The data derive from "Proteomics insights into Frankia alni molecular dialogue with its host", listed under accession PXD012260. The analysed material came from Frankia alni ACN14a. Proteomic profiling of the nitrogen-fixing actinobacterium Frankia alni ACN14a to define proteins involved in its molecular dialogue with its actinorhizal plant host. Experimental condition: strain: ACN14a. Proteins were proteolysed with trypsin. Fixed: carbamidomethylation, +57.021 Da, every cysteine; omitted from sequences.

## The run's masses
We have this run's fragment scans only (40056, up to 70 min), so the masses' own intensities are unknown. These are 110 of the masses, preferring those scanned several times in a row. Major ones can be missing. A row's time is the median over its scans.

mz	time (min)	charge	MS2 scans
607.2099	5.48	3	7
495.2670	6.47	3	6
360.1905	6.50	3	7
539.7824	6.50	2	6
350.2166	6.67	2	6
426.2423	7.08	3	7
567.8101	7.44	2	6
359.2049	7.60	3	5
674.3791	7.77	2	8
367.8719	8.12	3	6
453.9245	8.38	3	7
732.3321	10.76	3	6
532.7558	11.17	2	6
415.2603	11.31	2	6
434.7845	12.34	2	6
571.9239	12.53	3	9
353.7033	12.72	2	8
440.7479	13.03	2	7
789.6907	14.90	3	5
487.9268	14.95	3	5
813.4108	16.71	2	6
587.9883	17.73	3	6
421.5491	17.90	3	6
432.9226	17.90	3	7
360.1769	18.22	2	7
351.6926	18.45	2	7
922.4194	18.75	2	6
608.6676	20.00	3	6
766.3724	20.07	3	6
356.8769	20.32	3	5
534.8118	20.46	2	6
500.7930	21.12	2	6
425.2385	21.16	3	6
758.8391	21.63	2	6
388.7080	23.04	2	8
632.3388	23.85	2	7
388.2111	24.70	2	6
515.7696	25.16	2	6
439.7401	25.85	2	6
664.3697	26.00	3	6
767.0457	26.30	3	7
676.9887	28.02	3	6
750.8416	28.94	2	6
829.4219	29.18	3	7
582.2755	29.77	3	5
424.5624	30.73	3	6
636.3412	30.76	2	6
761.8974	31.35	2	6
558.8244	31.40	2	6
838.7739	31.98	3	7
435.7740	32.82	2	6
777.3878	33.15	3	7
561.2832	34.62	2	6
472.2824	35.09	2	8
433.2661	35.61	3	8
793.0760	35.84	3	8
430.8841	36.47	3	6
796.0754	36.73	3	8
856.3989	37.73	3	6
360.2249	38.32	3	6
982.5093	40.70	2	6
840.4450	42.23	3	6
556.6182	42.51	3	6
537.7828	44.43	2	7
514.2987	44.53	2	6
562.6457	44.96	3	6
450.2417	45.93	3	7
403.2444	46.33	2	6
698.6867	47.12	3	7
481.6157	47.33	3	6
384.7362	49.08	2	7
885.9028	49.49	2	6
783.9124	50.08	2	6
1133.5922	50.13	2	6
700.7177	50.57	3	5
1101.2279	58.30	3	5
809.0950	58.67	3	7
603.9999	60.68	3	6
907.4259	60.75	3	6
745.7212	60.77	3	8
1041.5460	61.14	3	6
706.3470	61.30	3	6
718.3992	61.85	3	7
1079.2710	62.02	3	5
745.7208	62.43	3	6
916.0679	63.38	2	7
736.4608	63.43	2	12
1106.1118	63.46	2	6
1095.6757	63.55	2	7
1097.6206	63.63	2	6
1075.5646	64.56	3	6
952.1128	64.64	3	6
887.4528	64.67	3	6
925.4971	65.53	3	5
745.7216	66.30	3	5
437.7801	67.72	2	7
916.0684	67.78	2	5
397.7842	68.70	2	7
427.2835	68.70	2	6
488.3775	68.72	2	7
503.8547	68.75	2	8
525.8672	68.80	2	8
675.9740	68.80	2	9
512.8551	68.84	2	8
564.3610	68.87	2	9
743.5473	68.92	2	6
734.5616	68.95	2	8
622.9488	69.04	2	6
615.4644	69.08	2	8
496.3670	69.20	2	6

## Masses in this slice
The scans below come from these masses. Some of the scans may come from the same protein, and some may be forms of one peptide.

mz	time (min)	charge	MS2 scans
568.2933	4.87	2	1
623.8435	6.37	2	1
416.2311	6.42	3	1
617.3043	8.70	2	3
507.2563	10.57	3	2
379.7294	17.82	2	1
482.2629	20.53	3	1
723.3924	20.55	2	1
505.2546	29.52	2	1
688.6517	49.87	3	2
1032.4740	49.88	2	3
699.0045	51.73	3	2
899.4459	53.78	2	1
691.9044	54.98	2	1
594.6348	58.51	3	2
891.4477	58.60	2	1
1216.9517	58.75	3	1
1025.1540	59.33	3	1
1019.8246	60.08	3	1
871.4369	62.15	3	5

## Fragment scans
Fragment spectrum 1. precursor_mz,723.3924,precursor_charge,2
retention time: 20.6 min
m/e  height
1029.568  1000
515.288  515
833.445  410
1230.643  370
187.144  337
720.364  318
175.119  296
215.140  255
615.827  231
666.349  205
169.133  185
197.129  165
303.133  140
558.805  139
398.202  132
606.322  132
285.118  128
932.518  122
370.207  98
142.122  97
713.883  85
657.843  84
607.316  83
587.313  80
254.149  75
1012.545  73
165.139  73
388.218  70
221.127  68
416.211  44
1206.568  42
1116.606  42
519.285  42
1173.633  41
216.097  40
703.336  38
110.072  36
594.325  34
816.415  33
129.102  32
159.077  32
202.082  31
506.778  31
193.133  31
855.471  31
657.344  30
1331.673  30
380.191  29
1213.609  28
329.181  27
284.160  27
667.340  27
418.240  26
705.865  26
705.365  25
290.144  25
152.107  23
Candidate peptides:
1) LTGGSPVLNSTKDR isolated at M+1 [99%]
Protein: Elongation factor G (fusA, Q0RRS4)
Annotated peaks: 159.077 internal-TG; 175.119 y1; 187.144 a2; 197.129 b2-H2O; 202.082 internal-NS; 215.140 b2; 216.097 internal-TGG; 254.149 b3-H2O; 284.160 internal-SPV; 285.118 internal-NST-H2O; 290.144 y2; 303.133 internal-NST; 329.181 b4; 388.218 a5; 398.202 b5-H2O; 416.211 b5; 418.240 y3; 506.778 y9-NH3++; 515.288 y9++; 519.285 y4; 558.805 y10++; 587.313 y11++; 594.325 b7-H2O; 606.322 y5; 607.316 y12-NH3++; 615.827 y12++; 657.344 y13-H2O++; 657.843 y13-NH3++; 666.349 y13++; 703.336 y6-NH3; 713.883 precursor-H2O++; 720.364 y6; 816.415 y7-NH3; 833.445 y7; 932.518 y8; 1012.545 y9-NH3; 1029.568 y9; 1116.606 y10; 1173.633 y11; 1213.609 y12-NH3; 1230.643 y12; 1331.673 y13

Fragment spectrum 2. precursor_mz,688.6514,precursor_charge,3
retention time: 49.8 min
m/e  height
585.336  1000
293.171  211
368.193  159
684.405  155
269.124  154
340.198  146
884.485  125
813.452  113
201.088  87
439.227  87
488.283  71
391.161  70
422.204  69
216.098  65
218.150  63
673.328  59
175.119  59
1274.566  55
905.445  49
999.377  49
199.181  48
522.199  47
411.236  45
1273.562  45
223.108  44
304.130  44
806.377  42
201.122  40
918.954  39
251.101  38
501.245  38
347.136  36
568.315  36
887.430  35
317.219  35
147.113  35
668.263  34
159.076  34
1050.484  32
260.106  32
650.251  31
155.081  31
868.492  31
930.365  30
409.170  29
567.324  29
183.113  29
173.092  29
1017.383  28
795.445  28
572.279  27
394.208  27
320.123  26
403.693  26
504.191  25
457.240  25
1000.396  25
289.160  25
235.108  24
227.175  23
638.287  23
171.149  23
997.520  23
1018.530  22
Candidate peptides:
1) ASYSMQFDSYAEVPGNVAK [99%]
Protein: Elongation factor G (fusA, Q0RRS4)
Annotated peaks: 147.113 y1; 155.081 internal-PG; 159.076 b2; 173.092 internal-AE-CO; 201.088 internal-AE; 201.122 y2-NH3; 218.150 y2; 223.108 internal-SY-CO; 235.108 internal-YA; 251.101 internal-SY; 260.106 internal-MQ; 269.124 internal-PGN; 293.171 y6++; 304.130 b3-H2O; 317.219 y3; 347.136 internal-SMQ; 368.193 internal-VPGN; 391.161 b4-H2O; 409.170 b4; 439.227 internal-PGNVA; 488.283 y5; 522.199 b5-H2O; 568.315 y6-NH3; 585.336 y6; 668.263 b6; 684.405 y7; 813.452 y8; 884.485 y9; 930.365 b8; 999.377 b9-H2O

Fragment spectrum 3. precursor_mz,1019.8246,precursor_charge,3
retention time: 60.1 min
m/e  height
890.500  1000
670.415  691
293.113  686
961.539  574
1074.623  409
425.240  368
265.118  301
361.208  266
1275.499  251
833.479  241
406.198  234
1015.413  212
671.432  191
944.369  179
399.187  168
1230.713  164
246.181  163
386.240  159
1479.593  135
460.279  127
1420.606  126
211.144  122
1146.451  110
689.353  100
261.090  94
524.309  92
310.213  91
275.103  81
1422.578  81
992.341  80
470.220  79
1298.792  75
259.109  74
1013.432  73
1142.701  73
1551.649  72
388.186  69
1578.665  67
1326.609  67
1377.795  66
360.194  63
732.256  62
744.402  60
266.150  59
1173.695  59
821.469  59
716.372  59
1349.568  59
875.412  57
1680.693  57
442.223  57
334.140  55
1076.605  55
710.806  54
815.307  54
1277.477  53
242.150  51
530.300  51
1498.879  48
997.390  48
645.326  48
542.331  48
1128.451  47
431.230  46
Candidate peptides:
1) EYIPSVDAGCQEAMEFGVLAGYPLVDVK [99%]
Protein: Elongation factor G (fusA, Q0RRS4)
Annotated peaks: 211.144 internal-IP; 242.150 internal-LAG; 246.181 y2; 261.090 internal-ME; 265.118 a2; 275.103 b2-H2O; 293.113 b2; 310.213 internal-PLV; 334.140 internal-EFG; 361.208 y3; 388.186 b3-H2O; 399.187 internal-PSVD; 406.198 b3; 425.240 internal-PLVD; 431.230 internal-GYPL; 460.279 y4; 524.309 internal-PLVDV; 670.415 y6; 689.353 b6; 833.479 y7; 875.412 b8; 890.500 y8; 961.539 y9; 1074.623 y10; 1173.695 y11; 1230.713 y12; 1349.568 b12; 1377.795 y13; 1420.606 b13; 1551.649 b14; 1680.693 b15

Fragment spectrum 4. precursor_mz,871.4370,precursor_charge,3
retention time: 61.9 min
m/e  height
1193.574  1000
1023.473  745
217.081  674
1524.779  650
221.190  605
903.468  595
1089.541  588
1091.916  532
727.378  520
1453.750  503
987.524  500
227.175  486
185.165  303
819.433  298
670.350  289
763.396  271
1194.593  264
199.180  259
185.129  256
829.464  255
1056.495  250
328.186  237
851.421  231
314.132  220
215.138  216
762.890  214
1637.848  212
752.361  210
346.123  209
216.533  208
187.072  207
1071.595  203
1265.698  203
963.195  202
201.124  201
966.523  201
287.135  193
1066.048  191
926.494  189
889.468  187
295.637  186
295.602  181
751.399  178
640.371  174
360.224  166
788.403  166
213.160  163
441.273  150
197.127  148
Candidate peptides:
1) TDEETGQTIIAGMGELHLDVLVDR [90%]
Protein: Elongation factor G (fusA, Q0RRS4)
Annotated peaks: 217.081 b2; 287.135 internal-TGQ; 328.186 internal-LDV; 346.123 b3; 727.378 y13++; 762.890 y14++; 763.396 y14++ M+1; 819.433 y15++; 829.464 y7; 926.494 y17++; 966.523 y8; 1265.698 y11; 1453.750 y13; 1524.779 y14; 1637.848 y15

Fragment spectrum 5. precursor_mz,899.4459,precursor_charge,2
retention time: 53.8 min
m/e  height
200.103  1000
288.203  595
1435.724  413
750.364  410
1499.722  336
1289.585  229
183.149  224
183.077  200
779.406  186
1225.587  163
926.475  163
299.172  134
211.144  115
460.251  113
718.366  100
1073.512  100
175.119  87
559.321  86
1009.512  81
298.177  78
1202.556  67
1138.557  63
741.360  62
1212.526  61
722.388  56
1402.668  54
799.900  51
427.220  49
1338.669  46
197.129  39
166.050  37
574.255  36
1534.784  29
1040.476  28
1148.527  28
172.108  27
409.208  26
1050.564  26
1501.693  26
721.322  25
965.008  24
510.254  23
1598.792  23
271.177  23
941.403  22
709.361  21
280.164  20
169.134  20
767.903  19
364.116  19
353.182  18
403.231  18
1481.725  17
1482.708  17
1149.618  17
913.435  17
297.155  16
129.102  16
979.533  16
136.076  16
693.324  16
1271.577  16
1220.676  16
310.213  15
Candidate peptides:
1) AQVPLSEM[+15.9949]FGYVGDLR [99%]
Protein: Elongation factor G (fusA, Q0RRS4)
Annotated peaks: 136.076 imm(Y); 169.134 internal-VP-CO; 172.108 a2; 175.119 y1; 183.077 b2-NH3; 183.149 internal-PL-CO; 197.129 internal-VP; 200.103 b2; 211.144 internal-PL; 271.177 a3; 280.164 internal-PLS-H2O; 288.203 y2; 298.177 internal-PLS; 299.172 b3; 310.213 internal-VPL; 364.116 internal-SEM[+15.9949]; 403.231 y3; 427.220 internal-PLSE; 460.251 y4; 559.321 y5; 574.255 internal-PLSEM[+15.9949]; 693.324 y12-NH3++; 718.366 y13-CH4SO++; 721.322 internal-PLSEM[+15.9949]F; 722.388 y6; 741.360 y13-H2O++; 750.364 y13++; 767.903 y14-CH4SO++; 779.406 y7; 799.900 y14++; 926.475 y8; 1009.512 y9-CH4SO; 1073.512 y9; 1138.557 y10-CH4SO; 1202.556 y10; 1225.587 y11-CH4SO; 1271.577 y11-H2O; 1289.585 y11; 1338.669 y12-CH4SO; 1402.668 y12; 1435.724 y13-CH4SO; 1481.725 y13-H2O; 1482.708 y13-NH3; 1499.722 y13; 1534.784 y14-CH4SO; 1598.792 y14

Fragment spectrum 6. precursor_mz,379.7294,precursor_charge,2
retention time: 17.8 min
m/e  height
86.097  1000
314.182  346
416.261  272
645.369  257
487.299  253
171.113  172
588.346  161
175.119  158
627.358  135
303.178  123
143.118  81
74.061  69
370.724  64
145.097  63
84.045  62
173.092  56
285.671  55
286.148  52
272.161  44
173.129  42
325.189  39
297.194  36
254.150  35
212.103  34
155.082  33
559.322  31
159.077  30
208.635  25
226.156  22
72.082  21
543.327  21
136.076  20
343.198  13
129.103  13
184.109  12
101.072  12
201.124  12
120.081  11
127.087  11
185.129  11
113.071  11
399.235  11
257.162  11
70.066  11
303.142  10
Candidate peptides:
1) LGTAIQR [99%]
Protein: Elongation factor G (fusA, Q0RRS4)
Annotated peaks: 74.061 imm(T); 84.045 imm(Q-NH3); 86.097 imm(L/I); 101.072 imm(Q); 143.118 a2; 145.097 internal-TA-CO; 155.082 internal-TA-H2O; 159.077 internal-GT; 171.113 b2; 173.092 internal-TA; 175.119 y1; 185.129 internal-AI; 254.150 b3-H2O; 272.161 b3; 285.671 y5-H2O++; 286.148 y2-NH3; 303.178 y2; 314.182 y6-H2O++; 325.189 b4-H2O; 343.198 b4; 370.724 precursor-H2O++; 399.235 y3-NH3; 416.261 y3; 487.299 y4; 588.346 y5; 627.358 y6-H2O; 645.369 y6

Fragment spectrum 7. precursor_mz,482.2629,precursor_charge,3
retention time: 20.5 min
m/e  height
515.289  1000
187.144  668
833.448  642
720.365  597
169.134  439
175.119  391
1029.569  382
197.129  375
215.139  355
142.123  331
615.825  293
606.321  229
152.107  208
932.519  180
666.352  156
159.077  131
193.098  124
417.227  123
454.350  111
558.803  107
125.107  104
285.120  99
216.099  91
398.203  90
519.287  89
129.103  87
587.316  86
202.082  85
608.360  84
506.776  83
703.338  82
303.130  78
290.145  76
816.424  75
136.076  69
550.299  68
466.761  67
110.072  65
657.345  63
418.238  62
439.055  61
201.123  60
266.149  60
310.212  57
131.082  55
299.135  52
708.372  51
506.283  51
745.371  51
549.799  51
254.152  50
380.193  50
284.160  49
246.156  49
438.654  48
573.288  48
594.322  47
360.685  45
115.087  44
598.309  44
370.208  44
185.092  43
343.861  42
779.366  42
Candidate peptides:
1) LTGGSPVLNSTKDR [99%]
Protein: Elongation factor G (fusA, Q0RRS4)
Annotated peaks: 131.082 internal-TG-CO; 159.077 internal-TG; 175.119 y1; 185.092 internal-SP; 187.144 a2; 197.129 b2-H2O; 202.082 internal-NS; 215.139 b2; 216.099 internal-TGG; 254.152 b3-H2O; 266.149 internal-SPV-H2O; 284.160 internal-SPV; 285.120 internal-NST-H2O; 290.145 y2; 299.135 internal-GGSP; 303.130 internal-NST; 310.212 internal-PVL; 360.685 y6++; 398.203 b5-H2O; 417.227 y7++; 418.238 y3; 466.761 y8++; 506.283 y9-H2O++; 506.776 y9-NH3++; 515.289 y9++; 519.287 y4; 549.799 y10-H2O++; 550.299 y10-H2O++ M+1; 558.803 y10++; 587.316 y11++; 594.322 b7-H2O; 606.321 y5; 615.825 y12++; 657.345 y13-H2O++; 666.352 y13++; 703.338 y6-NH3; 720.365 y6; 816.424 y7-NH3; 833.448 y7; 932.519 y8; 1029.569 y9

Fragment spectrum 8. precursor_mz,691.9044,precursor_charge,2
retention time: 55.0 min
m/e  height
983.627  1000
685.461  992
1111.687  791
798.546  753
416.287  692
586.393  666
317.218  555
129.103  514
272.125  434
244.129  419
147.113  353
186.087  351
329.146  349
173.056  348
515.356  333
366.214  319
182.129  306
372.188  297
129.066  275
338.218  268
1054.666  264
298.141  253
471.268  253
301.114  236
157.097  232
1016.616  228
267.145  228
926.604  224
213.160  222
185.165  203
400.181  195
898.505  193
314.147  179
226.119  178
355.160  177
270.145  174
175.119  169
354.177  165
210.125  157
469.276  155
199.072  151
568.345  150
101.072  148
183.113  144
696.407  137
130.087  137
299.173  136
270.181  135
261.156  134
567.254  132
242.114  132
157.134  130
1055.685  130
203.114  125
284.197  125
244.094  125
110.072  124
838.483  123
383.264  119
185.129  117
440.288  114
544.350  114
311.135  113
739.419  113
Candidate peptides:
1) DGVGAGQIVAVVGLK [99%]
Protein: Elongation factor G (fusA, Q0RRS4)
Annotated peaks: 101.072 imm(Q); 129.066 internal-GA; 129.103 y1-H2O; 130.087 y1-NH3; 147.113 y1; 157.097 internal-GV; 173.056 b2; 185.165 internal-IV-CO; 186.087 internal-GQ; 213.160 internal-IV; 244.129 a3; 270.181 internal-VAV; 272.125 b3; 284.197 internal-IVA; 299.173 internal-GQI; 311.135 b4-H2O; 314.147 internal-GAGQ; 317.218 y3; 329.146 b4; 372.188 a5; 383.264 internal-IVAV; 400.181 b5; 416.287 y4; 515.356 y5; 567.254 b7-H2O; 586.393 y6; 685.461 y7; 798.546 y8; 926.604 y9; 983.627 y10; 1054.666 y11; 1111.687 y12

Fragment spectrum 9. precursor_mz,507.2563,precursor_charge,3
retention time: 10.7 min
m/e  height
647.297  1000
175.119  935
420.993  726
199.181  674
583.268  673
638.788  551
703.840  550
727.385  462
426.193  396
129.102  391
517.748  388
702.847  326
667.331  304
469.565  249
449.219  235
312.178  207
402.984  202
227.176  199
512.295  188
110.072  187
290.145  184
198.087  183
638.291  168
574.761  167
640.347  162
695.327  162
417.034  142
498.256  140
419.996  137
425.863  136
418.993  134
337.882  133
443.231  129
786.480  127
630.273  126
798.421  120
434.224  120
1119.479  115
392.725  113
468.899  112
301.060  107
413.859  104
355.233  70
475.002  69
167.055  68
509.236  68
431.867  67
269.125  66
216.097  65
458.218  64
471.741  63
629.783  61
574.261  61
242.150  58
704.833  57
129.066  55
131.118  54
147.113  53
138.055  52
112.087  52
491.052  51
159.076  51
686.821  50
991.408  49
Candidate peptides:
1) ILQMHANHREDR [99%]
Protein: Elongation factor G (fusA, Q0RRS4)
Annotated peaks: 110.072 imm(H); 112.087 imm(R-NH3); 175.119 y1; 199.181 a2; 227.176 b2; 242.150 internal-LQ; 290.145 y2; 355.233 b3; 431.867 y10+++; 449.219 y7++; 469.565 y11+++; 509.236 y8-NH3++; 517.748 y8++; 574.261 y9-H2O++; 583.268 y9++; 638.291 y10-H2O++; 638.788 y10-NH3++; 647.297 y10++; 695.327 y5-NH3; 703.840 y11++

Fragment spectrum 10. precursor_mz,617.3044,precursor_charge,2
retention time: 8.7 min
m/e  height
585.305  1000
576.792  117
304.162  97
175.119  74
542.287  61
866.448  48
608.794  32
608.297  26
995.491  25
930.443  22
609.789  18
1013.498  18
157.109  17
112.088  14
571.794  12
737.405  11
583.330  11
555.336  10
Candidate peptides:
1) RGQIQAM[+15.9949]EER [90%]
Protein: Elongation factor G (fusA, Q0RRS4)
Annotated peaks: 112.088 imm(R-NH3); 157.109 y1-H2O; 175.119 y1; 304.162 y2; 555.336 a5; 583.330 b5; 585.305 precursor-CH4SO++; 608.297 precursor-H2O++; 608.794 precursor-NH3++; 737.405 b7-CH4SO; 866.448 b8-CH4SO; 930.443 b8; 995.491 b9-CH4SO; 1013.498 y9-CH4SO

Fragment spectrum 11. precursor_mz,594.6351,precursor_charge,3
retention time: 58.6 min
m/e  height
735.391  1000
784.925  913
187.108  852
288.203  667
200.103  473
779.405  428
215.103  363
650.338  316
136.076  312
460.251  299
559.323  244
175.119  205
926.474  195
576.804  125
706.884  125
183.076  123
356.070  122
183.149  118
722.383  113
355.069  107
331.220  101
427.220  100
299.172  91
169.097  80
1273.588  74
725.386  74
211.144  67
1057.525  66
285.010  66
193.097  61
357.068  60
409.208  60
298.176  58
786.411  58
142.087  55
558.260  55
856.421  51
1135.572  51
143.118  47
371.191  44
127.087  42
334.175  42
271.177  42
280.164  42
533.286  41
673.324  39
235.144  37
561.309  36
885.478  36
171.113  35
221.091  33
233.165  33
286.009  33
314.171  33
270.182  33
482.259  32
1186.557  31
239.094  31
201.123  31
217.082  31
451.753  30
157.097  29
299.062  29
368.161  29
Relative to scan 5, the neutral mass is about 15.99 Da lighter. The peaks in common include scan 5's b3, y1, y2, y4, y5, y6, y7 and y8. Shifted by that mass: that scan's y10 to 1186.557, y11 to 1273.588.
Candidate peptides:
1) AQVPLSEMFGYVGDLR [99%]
Protein: Elongation factor G (fusA, Q0RRS4)
Annotated peaks: 136.076 imm(Y); 175.119 y1; 183.076 b2-NH3; 200.103 b2; 271.177 a3; 280.164 y5++; 288.203 y2; 298.176 internal-PLS; 299.172 b3; 368.161 internal-FGY; 427.220 internal-PLSE; 460.251 y4; 558.260 internal-PLSEM; 559.323 y5; 722.383 y6; 725.386 b7; 779.405 y7; 856.421 b8; 926.474 y8; 1186.557 y10; 1273.588 y11

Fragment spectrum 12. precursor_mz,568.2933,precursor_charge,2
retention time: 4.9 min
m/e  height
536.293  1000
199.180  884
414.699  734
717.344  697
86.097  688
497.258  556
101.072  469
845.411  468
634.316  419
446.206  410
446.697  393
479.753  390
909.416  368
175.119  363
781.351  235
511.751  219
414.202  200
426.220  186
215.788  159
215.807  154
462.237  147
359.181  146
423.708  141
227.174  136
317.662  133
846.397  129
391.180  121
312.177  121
Relative to scan 9, this peptide measures about 384.18 Da lighter. Recurring here: scan 9's b2 and y1. Shifted by that mass, divided by the ion's charge: scan 9's y9++ to 391.180 (y6++ here), y11++ to 511.751 (y8++ here).
Candidate peptides:
1) ILQM[+15.9949]HANHR [99%]
Protein: Elongation factor G (fusA, Q0RRS4)
Annotated peaks: 86.097 imm(L/I); 101.072 imm(Q); 175.119 y1; 199.180 a2; 227.174 b2; 312.177 y2; 317.662 y5++; 359.181 y6-CH4SO++; 391.180 y6++; 426.220 y3; 446.697 y7-NH3++; 479.753 y8-CH4SO++; 497.258 y4; 511.751 y8++; 536.293 precursor-CH4SO++; 634.316 y5; 781.351 y6; 845.411 y7-CH4SO; 909.416 y7

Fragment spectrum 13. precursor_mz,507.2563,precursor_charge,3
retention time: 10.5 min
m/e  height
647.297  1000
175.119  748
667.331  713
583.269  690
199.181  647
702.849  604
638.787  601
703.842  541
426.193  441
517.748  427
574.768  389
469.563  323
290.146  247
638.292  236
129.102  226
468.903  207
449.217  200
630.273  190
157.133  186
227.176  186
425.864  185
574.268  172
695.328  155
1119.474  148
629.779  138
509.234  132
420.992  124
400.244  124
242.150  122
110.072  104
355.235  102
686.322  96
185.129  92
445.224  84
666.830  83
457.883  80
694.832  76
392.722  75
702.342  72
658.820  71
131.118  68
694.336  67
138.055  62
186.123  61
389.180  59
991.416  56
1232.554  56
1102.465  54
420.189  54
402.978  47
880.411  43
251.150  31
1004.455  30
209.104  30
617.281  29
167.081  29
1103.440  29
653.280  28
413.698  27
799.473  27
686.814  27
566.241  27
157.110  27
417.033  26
Same precursor as scan 9 and at about the same time. The peaks in common include scan 9's y1, y2, y7++, y8++, y9++, y10++, y11++ and y11+++.
Candidate peptides:
1) ILQMHANHREDR [99%]
Protein: Elongation factor G (fusA, Q0RRS4)
Annotated peaks: 110.072 imm(H); 157.110 y1-H2O; 175.119 y1; 199.181 a2; 209.104 internal-HA; 227.176 b2; 242.150 internal-LQ; 290.146 y2; 355.235 b3; 389.180 y9+++; 413.698 y6++; 449.217 y7++; 469.563 y11+++; 509.234 y8-NH3++; 517.748 y8++; 574.268 y9-H2O++; 583.269 y9++; 638.292 y10-H2O++; 638.787 y10-NH3++; 647.297 y10++; 694.336 y5-H2O; 694.832 y11-H2O++; 695.328 y5-NH3; 703.842 y11++

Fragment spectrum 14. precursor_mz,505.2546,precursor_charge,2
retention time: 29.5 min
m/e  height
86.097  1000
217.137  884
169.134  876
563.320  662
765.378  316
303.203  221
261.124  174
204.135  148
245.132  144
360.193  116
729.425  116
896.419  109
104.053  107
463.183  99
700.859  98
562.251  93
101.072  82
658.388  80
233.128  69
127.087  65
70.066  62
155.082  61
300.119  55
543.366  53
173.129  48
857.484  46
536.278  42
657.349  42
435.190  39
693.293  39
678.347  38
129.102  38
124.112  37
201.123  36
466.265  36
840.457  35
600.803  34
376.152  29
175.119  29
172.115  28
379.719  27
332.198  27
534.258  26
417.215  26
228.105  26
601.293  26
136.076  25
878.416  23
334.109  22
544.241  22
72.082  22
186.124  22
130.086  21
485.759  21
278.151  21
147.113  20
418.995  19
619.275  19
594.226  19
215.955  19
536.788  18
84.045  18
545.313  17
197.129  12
Candidate peptides:
1) IMSDPYVGK [99%]
Protein: Elongation factor G (fusA, Q0RRS4)
Annotated peaks: 70.066 imm(P); 72.082 imm(V); 86.097 imm(L/I); 104.053 imm(M); 129.102 y1-H2O; 130.086 y1-NH3; 136.076 imm(Y); 147.113 y1; 186.124 y2-H2O; 204.135 y2; 217.137 a2; 233.128 internal-PY-CO; 245.132 b2; 261.124 internal-PY; 300.119 internal-SDP; 303.203 y3; 334.109 internal-MSD; 360.193 internal-PYV; 376.152 internal-DPY; 417.215 internal-PYVG; 463.183 internal-SDPY; 466.265 y4; 544.241 b5; 563.320 y5; 678.347 y6; 765.378 y7; 878.416 y8-H2O; 896.419 y8

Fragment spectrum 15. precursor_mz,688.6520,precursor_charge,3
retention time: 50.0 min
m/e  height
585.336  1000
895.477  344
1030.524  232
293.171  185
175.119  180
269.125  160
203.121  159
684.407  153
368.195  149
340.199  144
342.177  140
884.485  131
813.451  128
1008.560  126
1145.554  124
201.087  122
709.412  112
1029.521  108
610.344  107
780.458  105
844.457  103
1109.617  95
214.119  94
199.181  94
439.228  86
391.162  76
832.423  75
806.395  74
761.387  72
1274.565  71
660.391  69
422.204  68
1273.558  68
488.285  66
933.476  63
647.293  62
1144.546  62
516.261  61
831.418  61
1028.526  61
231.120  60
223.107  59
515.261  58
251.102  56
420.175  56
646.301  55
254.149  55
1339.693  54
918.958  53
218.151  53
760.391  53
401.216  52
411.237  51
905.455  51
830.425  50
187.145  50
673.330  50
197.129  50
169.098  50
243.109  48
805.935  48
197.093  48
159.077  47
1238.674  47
The same precursor as scan 2 and at about the same time. The peaks in common include that scan's b2, y2, y5, y6, y6++, y7, y8 and y9.
Candidate peptides:
1) ASYSMQFDSYAEVPGNVAK [90%]
Protein: Elongation factor G (fusA, Q0RRS4)
Annotated peaks: 159.077 b2; 218.151 y2; 254.149 internal-VPG; 269.125 internal-PGN; 293.171 y6++; 342.177 internal-GNVA; 368.195 internal-VPGN; 391.162 b4-H2O; 488.285 y5; 585.336 y6; 684.407 y7; 813.451 y8; 884.485 y9; 1030.524 y10-NH3
Likely interfering peptide: MVDPTALMNPER/2 at m/z 687.33, with 175.119 y1; 401.216 y3; 515.261 y4; 646.301 y5; 830.425 y7; 1028.526 y9

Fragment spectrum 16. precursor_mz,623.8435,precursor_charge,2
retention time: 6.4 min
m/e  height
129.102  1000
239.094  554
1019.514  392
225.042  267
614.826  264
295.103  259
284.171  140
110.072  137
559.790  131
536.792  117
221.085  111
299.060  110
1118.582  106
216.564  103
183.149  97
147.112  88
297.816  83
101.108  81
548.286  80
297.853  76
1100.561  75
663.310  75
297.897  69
Candidate peptides:
1) KVEKVDYTHK [99%]
Protein: Elongation factor G (fusA, Q0RRS4)
Annotated peaks: 101.108 a1; 110.072 imm(H); 129.102 y1-H2O; 147.112 y1; 284.171 y2; 548.286 y4; 559.790 y9++; 614.826 precursor-H2O++; 663.310 y5; 1019.514 y8; 1100.561 b9; 1118.582 y9

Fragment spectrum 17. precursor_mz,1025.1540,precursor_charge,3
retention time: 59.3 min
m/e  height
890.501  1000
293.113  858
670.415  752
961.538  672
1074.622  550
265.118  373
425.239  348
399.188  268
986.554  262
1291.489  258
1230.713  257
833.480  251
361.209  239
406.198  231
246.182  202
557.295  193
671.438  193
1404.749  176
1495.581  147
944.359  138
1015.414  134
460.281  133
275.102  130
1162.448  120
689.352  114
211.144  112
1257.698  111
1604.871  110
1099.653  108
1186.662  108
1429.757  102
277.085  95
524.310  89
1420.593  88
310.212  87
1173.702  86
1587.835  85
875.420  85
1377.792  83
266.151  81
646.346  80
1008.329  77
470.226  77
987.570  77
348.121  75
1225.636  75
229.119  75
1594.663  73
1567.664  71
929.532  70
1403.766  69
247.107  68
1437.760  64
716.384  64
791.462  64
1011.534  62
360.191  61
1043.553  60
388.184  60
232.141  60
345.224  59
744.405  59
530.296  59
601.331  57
Against scan 3, this peptide measures about 15.99 Da heavier. Recurring here: that scan's y6, y7, y8, y9, y10, y11, y12 and y13.
Candidate peptides:
1) EYIPSVDAGCQEAM[+15.9949]EFGVLAGYPLVDVK [99%]
Protein: Elongation factor G (fusA, Q0RRS4)
Annotated peaks: 211.144 internal-IP; 246.182 y2; 265.118 a2; 275.102 b2-H2O; 277.085 internal-M[+15.9949]E; 293.113 b2; 310.212 internal-PLV; 348.121 internal-EAM[+15.9949]; 361.209 y3; 388.184 b3-H2O; 399.188 internal-PSVD; 406.198 b3; 425.239 internal-PLVD; 460.281 y4; 470.226 internal-PSVDA; 524.310 internal-PLVDV; 670.415 y6; 689.352 b6; 833.480 y7; 875.420 b8; 890.501 y8; 961.538 y9; 1074.622 y10; 1173.702 y11; 1230.713 y12; 1377.792 y13
Likely interfering peptide: EVETKEQIASTASISAGDSAIGGLIAEALDK/3 at m/z 1025.54, with 229.119 b2; 646.346 y6; 929.532 y9; 986.554 y10; 1429.757 y15; 1587.835 y17

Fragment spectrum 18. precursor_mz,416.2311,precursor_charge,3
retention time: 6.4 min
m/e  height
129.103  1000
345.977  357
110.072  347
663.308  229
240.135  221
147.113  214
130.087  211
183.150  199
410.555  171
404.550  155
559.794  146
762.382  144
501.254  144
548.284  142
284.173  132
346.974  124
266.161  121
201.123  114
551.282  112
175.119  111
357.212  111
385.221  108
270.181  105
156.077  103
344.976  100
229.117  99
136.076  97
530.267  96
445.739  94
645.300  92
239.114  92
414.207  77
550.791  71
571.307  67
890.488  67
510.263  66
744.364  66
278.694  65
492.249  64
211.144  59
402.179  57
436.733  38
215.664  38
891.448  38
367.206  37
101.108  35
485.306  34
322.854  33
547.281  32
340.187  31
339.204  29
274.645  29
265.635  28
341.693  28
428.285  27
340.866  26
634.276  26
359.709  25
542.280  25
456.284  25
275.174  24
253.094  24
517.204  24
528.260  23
Same neutral mass as scan 16, at another charge and at about the same time. Recurring here: that scan's y1, y2, y4, y5 and y9++.
Candidate peptides:
1) KVEKVDYTHK [99%]
Protein: Elongation factor G (fusA, Q0RRS4)
Annotated peaks: 101.108 a1; 110.072 imm(H); 129.103 y1-H2O; 130.087 y1-NH3; 136.076 imm(Y); 147.113 y1; 201.123 internal-VE-CO; 211.144 b2-NH3; 229.117 internal-VE; 239.114 internal-TH; 265.635 y4-H2O++; 266.161 y2-H2O; 274.645 y4++; 284.173 y2; 339.204 b3-H2O; 340.187 b3-NH3; 341.693 b6-NH3++; 357.212 b3; 367.206 y3-H2O; 385.221 y3; 402.179 internal-YTH; 410.555 precursor-NH3+++; 436.733 y7-H2O++; 445.739 y7++; 456.284 internal-VEKV; 485.306 b4; 501.254 y8-H2O++; 510.263 y8++; 517.204 internal-DYTH; 530.267 y4-H2O; 542.280 b9-NH3++; 548.284 y4; 550.791 b9++; 551.282 y9-NH3++; 559.794 y9++; 645.300 y5-H2O; 663.308 y5; 744.364 y6-H2O; 762.382 y6; 890.488 y7

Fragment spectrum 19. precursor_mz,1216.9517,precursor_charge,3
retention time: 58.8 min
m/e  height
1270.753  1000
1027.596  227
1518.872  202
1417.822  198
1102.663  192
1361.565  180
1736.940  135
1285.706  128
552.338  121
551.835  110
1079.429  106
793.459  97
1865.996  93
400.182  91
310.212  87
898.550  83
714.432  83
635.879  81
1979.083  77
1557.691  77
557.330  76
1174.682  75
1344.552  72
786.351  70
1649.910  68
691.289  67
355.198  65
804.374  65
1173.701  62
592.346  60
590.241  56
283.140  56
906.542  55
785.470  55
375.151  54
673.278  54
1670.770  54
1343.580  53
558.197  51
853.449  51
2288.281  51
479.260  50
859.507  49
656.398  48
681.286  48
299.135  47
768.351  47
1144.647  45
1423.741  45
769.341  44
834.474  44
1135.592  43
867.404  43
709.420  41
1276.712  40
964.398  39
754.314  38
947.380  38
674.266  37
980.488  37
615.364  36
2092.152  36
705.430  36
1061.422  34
Candidate peptides:
1) NTTTGDTLCDPNAPVILESMTFPAPVIHVAIEPK [99%]
Protein: Elongation factor G (fusA, Q0RRS4)
Annotated peaks: 283.140 internal-PNA; 299.135 b3-H2O; 310.212 internal-PVI; 355.198 y3-H2O; 375.151 internal-TTGD; 400.182 b4-H2O; 479.260 internal-PNAPV; 551.835 y10++; 552.338 internal-PVILE; 557.330 y5; 590.241 b6; 592.346 internal-PNAPVI; 615.364 internal-PAPVIH; 635.879 y12++; 656.398 y6; 673.278 b7-H2O; 674.266 b7-NH3; 691.289 b7; 709.420 y13++; 793.459 y7; 804.374 b8; 906.542 y8; 947.380 b9-NH3; 964.398 b9; 1061.422 b10-H2O; 1079.429 b10; 1102.663 y10; 1144.647 y21++; 1173.701 y11; 1270.753 y12; 1276.712 y24-H2O++; 1285.706 y24++; 1361.565 b13; 1417.822 y13; 1518.872 y14; 1557.691 b15; 1649.910 y15; 1670.770 b16; 1736.940 y16; 1865.996 y17; 1979.083 y18; 2092.152 y19; 2288.281 y21

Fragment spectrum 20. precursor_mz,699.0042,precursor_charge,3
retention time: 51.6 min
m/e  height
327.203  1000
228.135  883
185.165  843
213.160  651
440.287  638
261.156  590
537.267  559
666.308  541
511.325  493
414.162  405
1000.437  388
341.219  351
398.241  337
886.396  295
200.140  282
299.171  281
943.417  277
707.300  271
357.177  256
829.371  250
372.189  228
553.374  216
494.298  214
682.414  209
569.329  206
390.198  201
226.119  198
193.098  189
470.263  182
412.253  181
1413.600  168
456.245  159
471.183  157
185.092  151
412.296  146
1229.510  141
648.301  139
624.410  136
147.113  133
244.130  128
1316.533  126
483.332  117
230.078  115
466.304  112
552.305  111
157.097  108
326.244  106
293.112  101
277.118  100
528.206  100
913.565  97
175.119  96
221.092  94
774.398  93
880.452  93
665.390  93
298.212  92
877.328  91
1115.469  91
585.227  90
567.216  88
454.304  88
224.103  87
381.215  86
Candidate peptides:
1) VIINLEPSGGDGGGYEFENK [99%]
Protein: Elongation factor G (fusA, Q0RRS4)
Annotated peaks: 147.113 y1; 157.097 internal-PS-CO; 185.092 internal-PS; 185.165 a2; 193.098 internal-GY-CO; 200.140 internal-IN-CO; 213.160 b2; 221.092 internal-GY; 228.135 internal-IN; 230.078 internal-GGD; 244.130 y2-NH3; 261.156 y2; 277.118 internal-EF; 293.112 internal-YE; 326.244 b3; 341.219 internal-IIN; 357.177 internal-NLE; 372.189 y3-H2O; 390.198 y3; 414.162 internal-PSGGD; 440.287 b4; 454.304 internal-IINL; 470.263 internal-INLE; 471.183 internal-PSGGDG; 537.267 y4; 553.374 b5; 648.301 y5-H2O; 665.390 b6-NH3; 666.308 y5; 682.414 b6; 707.300 y14++; 829.371 y6; 886.396 y7; 943.417 y8; 1000.437 y9; 1115.469 y10; 1229.510 y12; 1316.533 y13; 1413.600 y14

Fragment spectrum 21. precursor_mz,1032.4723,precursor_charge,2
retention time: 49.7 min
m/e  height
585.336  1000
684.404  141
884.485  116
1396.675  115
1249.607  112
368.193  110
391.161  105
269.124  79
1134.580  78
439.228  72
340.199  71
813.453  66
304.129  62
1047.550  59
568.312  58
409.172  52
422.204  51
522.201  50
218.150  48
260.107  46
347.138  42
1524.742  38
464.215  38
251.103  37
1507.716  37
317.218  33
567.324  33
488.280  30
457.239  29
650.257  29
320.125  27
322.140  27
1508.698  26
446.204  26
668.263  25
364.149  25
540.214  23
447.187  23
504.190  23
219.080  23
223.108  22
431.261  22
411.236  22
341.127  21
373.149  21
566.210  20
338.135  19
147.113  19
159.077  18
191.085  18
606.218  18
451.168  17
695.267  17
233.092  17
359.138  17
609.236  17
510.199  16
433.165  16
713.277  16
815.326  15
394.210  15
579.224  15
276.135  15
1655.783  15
Same neutral mass as scan 2, in a different charge state and at about the same time. Shared peaks include scan 2's y1, y2, y3, y5, y6, y7, y8 and y9.
Candidate peptides:
1) ASYSMQFDSYAEVPGNVAK [99%]
Protein: Elongation factor G (fusA, Q0RRS4)
Annotated peaks: 147.113 y1; 159.077 b2; 191.085 internal-SM-CO; 218.150 y2; 219.080 internal-SM; 223.108 internal-SY-CO; 233.092 internal-SY-H2O; 251.103 internal-SY; 260.107 internal-MQ; 269.124 internal-PGN; 276.135 internal-QF; 304.129 b3-H2O; 317.218 y3; 320.125 internal-SYS-H2O; 322.140 b3; 338.135 internal-SYS; 347.138 internal-SMQ; 364.149 internal-YAE; 368.193 internal-VPGN; 391.161 b4-H2O; 409.172 b4; 431.261 y4; 439.228 internal-PGNVA; 488.280 y5; 510.199 internal-YSMQ; 522.201 b5-H2O; 540.214 b5; 568.312 y6-NH3; 585.336 y6; 650.257 b6-H2O; 684.404 y7; 813.453 y8; 884.485 y9; 1047.550 y10; 1134.580 y11; 1249.607 y12; 1396.675 y13; 1507.716 y14-NH3; 1524.742 y14; 1655.783 y15

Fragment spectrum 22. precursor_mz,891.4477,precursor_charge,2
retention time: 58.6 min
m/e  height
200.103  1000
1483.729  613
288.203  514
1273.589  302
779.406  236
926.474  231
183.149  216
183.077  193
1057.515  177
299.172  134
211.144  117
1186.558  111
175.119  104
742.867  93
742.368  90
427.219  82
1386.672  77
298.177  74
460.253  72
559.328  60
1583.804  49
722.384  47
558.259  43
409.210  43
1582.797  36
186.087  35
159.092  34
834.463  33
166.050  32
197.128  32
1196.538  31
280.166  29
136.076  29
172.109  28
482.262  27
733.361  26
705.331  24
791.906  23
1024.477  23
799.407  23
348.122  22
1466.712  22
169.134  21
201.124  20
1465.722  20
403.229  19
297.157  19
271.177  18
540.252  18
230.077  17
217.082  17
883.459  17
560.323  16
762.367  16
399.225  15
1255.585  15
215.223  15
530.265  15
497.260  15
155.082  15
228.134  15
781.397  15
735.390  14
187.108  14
The same neutral mass as scan 11, in a different charge state and at about the same time. The peaks in common include scan 11's y1, y2, y4, y6, y7, y8, y10 and y11.
Candidate peptides:
1) AQVPLSEMFGYVGDLR [99%]
Protein: Elongation factor G (fusA, Q0RRS4)
Annotated peaks: 136.076 imm(Y); 169.134 internal-VP-CO; 172.109 a2; 175.119 y1; 183.077 b2-NH3; 183.149 internal-PL-CO; 197.128 internal-VP; 200.103 b2; 201.124 internal-LS; 211.144 internal-PL; 217.082 internal-SE; 228.134 internal-QV; 271.177 a3; 280.166 internal-PLS-H2O; 288.203 y2; 298.177 internal-PLS; 299.172 b3; 348.122 internal-SEM; 403.229 y3; 427.219 internal-PLSE; 460.253 y4; 558.259 internal-PLSEM; 705.331 internal-PLSEMF; 722.384 y6; 733.361 y13-H2O++; 742.368 y13++; 742.867 y13++ M+1; 779.406 y7; 791.906 y14++; 926.474 y8; 1057.515 y9; 1186.558 y10; 1255.585 y11-H2O; 1273.589 y11; 1386.672 y12; 1465.722 y13-H2O; 1466.712 y13-NH3; 1483.729 y13; 1582.797 y14; 1583.804 y14 M+1

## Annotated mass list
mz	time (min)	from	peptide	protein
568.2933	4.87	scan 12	ILQM[+15.9949]HANHR	fusA
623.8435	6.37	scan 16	KVEKVDYTHK	fusA
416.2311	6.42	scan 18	KVEKVDYTHK	fusA
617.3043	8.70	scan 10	RGQIQAM[+15.9949]EER	fusA
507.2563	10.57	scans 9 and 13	ILQMHANHREDR	fusA
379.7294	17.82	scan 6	LGTAIQR	fusA
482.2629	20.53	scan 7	LTGGSPVLNSTKDR	fusA
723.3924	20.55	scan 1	LTGGSPVLNSTKDR isolated at M+1	fusA
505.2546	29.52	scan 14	IMSDPYVGK	fusA
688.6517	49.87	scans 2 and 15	ASYSMQFDSYAEVPGNVAK	fusA
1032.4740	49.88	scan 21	ASYSMQFDSYAEVPGNVAK	fusA
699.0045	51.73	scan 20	VIINLEPSGGDGGGYEFENK	fusA
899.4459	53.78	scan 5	AQVPLSEM[+15.9949]FGYVGDLR	fusA
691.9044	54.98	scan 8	DGVGAGQIVAVVGLK	fusA
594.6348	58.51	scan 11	AQVPLSEMFGYVGDLR	fusA
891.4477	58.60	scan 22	AQVPLSEMFGYVGDLR	fusA
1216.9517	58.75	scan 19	NTTTGDTLCDPNAPVILESMTFPAPVIHVAIEPK	fusA
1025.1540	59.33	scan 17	EYIPSVDAGCQEAM[+15.9949]EFGVLAGYPLVDVK	fusA
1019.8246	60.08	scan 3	EYIPSVDAGCQEAMEFGVLAGYPLVDVK	fusA
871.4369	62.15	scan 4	TDEETGQTIIAGMGELHLDVLVDR	fusA

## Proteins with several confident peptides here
- Scans 1, 2, 3, 4, 5, 6, 7, 8, 9, 10, 11, 12, 13, 14, 15, 16, 17, 18, 19, 20, 21 and 22: 14 peptides of Elongation factor G (fusA, Q0RRS4). These scans cover residues 319-327, 338-351, 358-418, 426-432, 444-467, 492-501, 513-532, 541-568, 632-641, 649-664 and 671-689 of its 698 residues.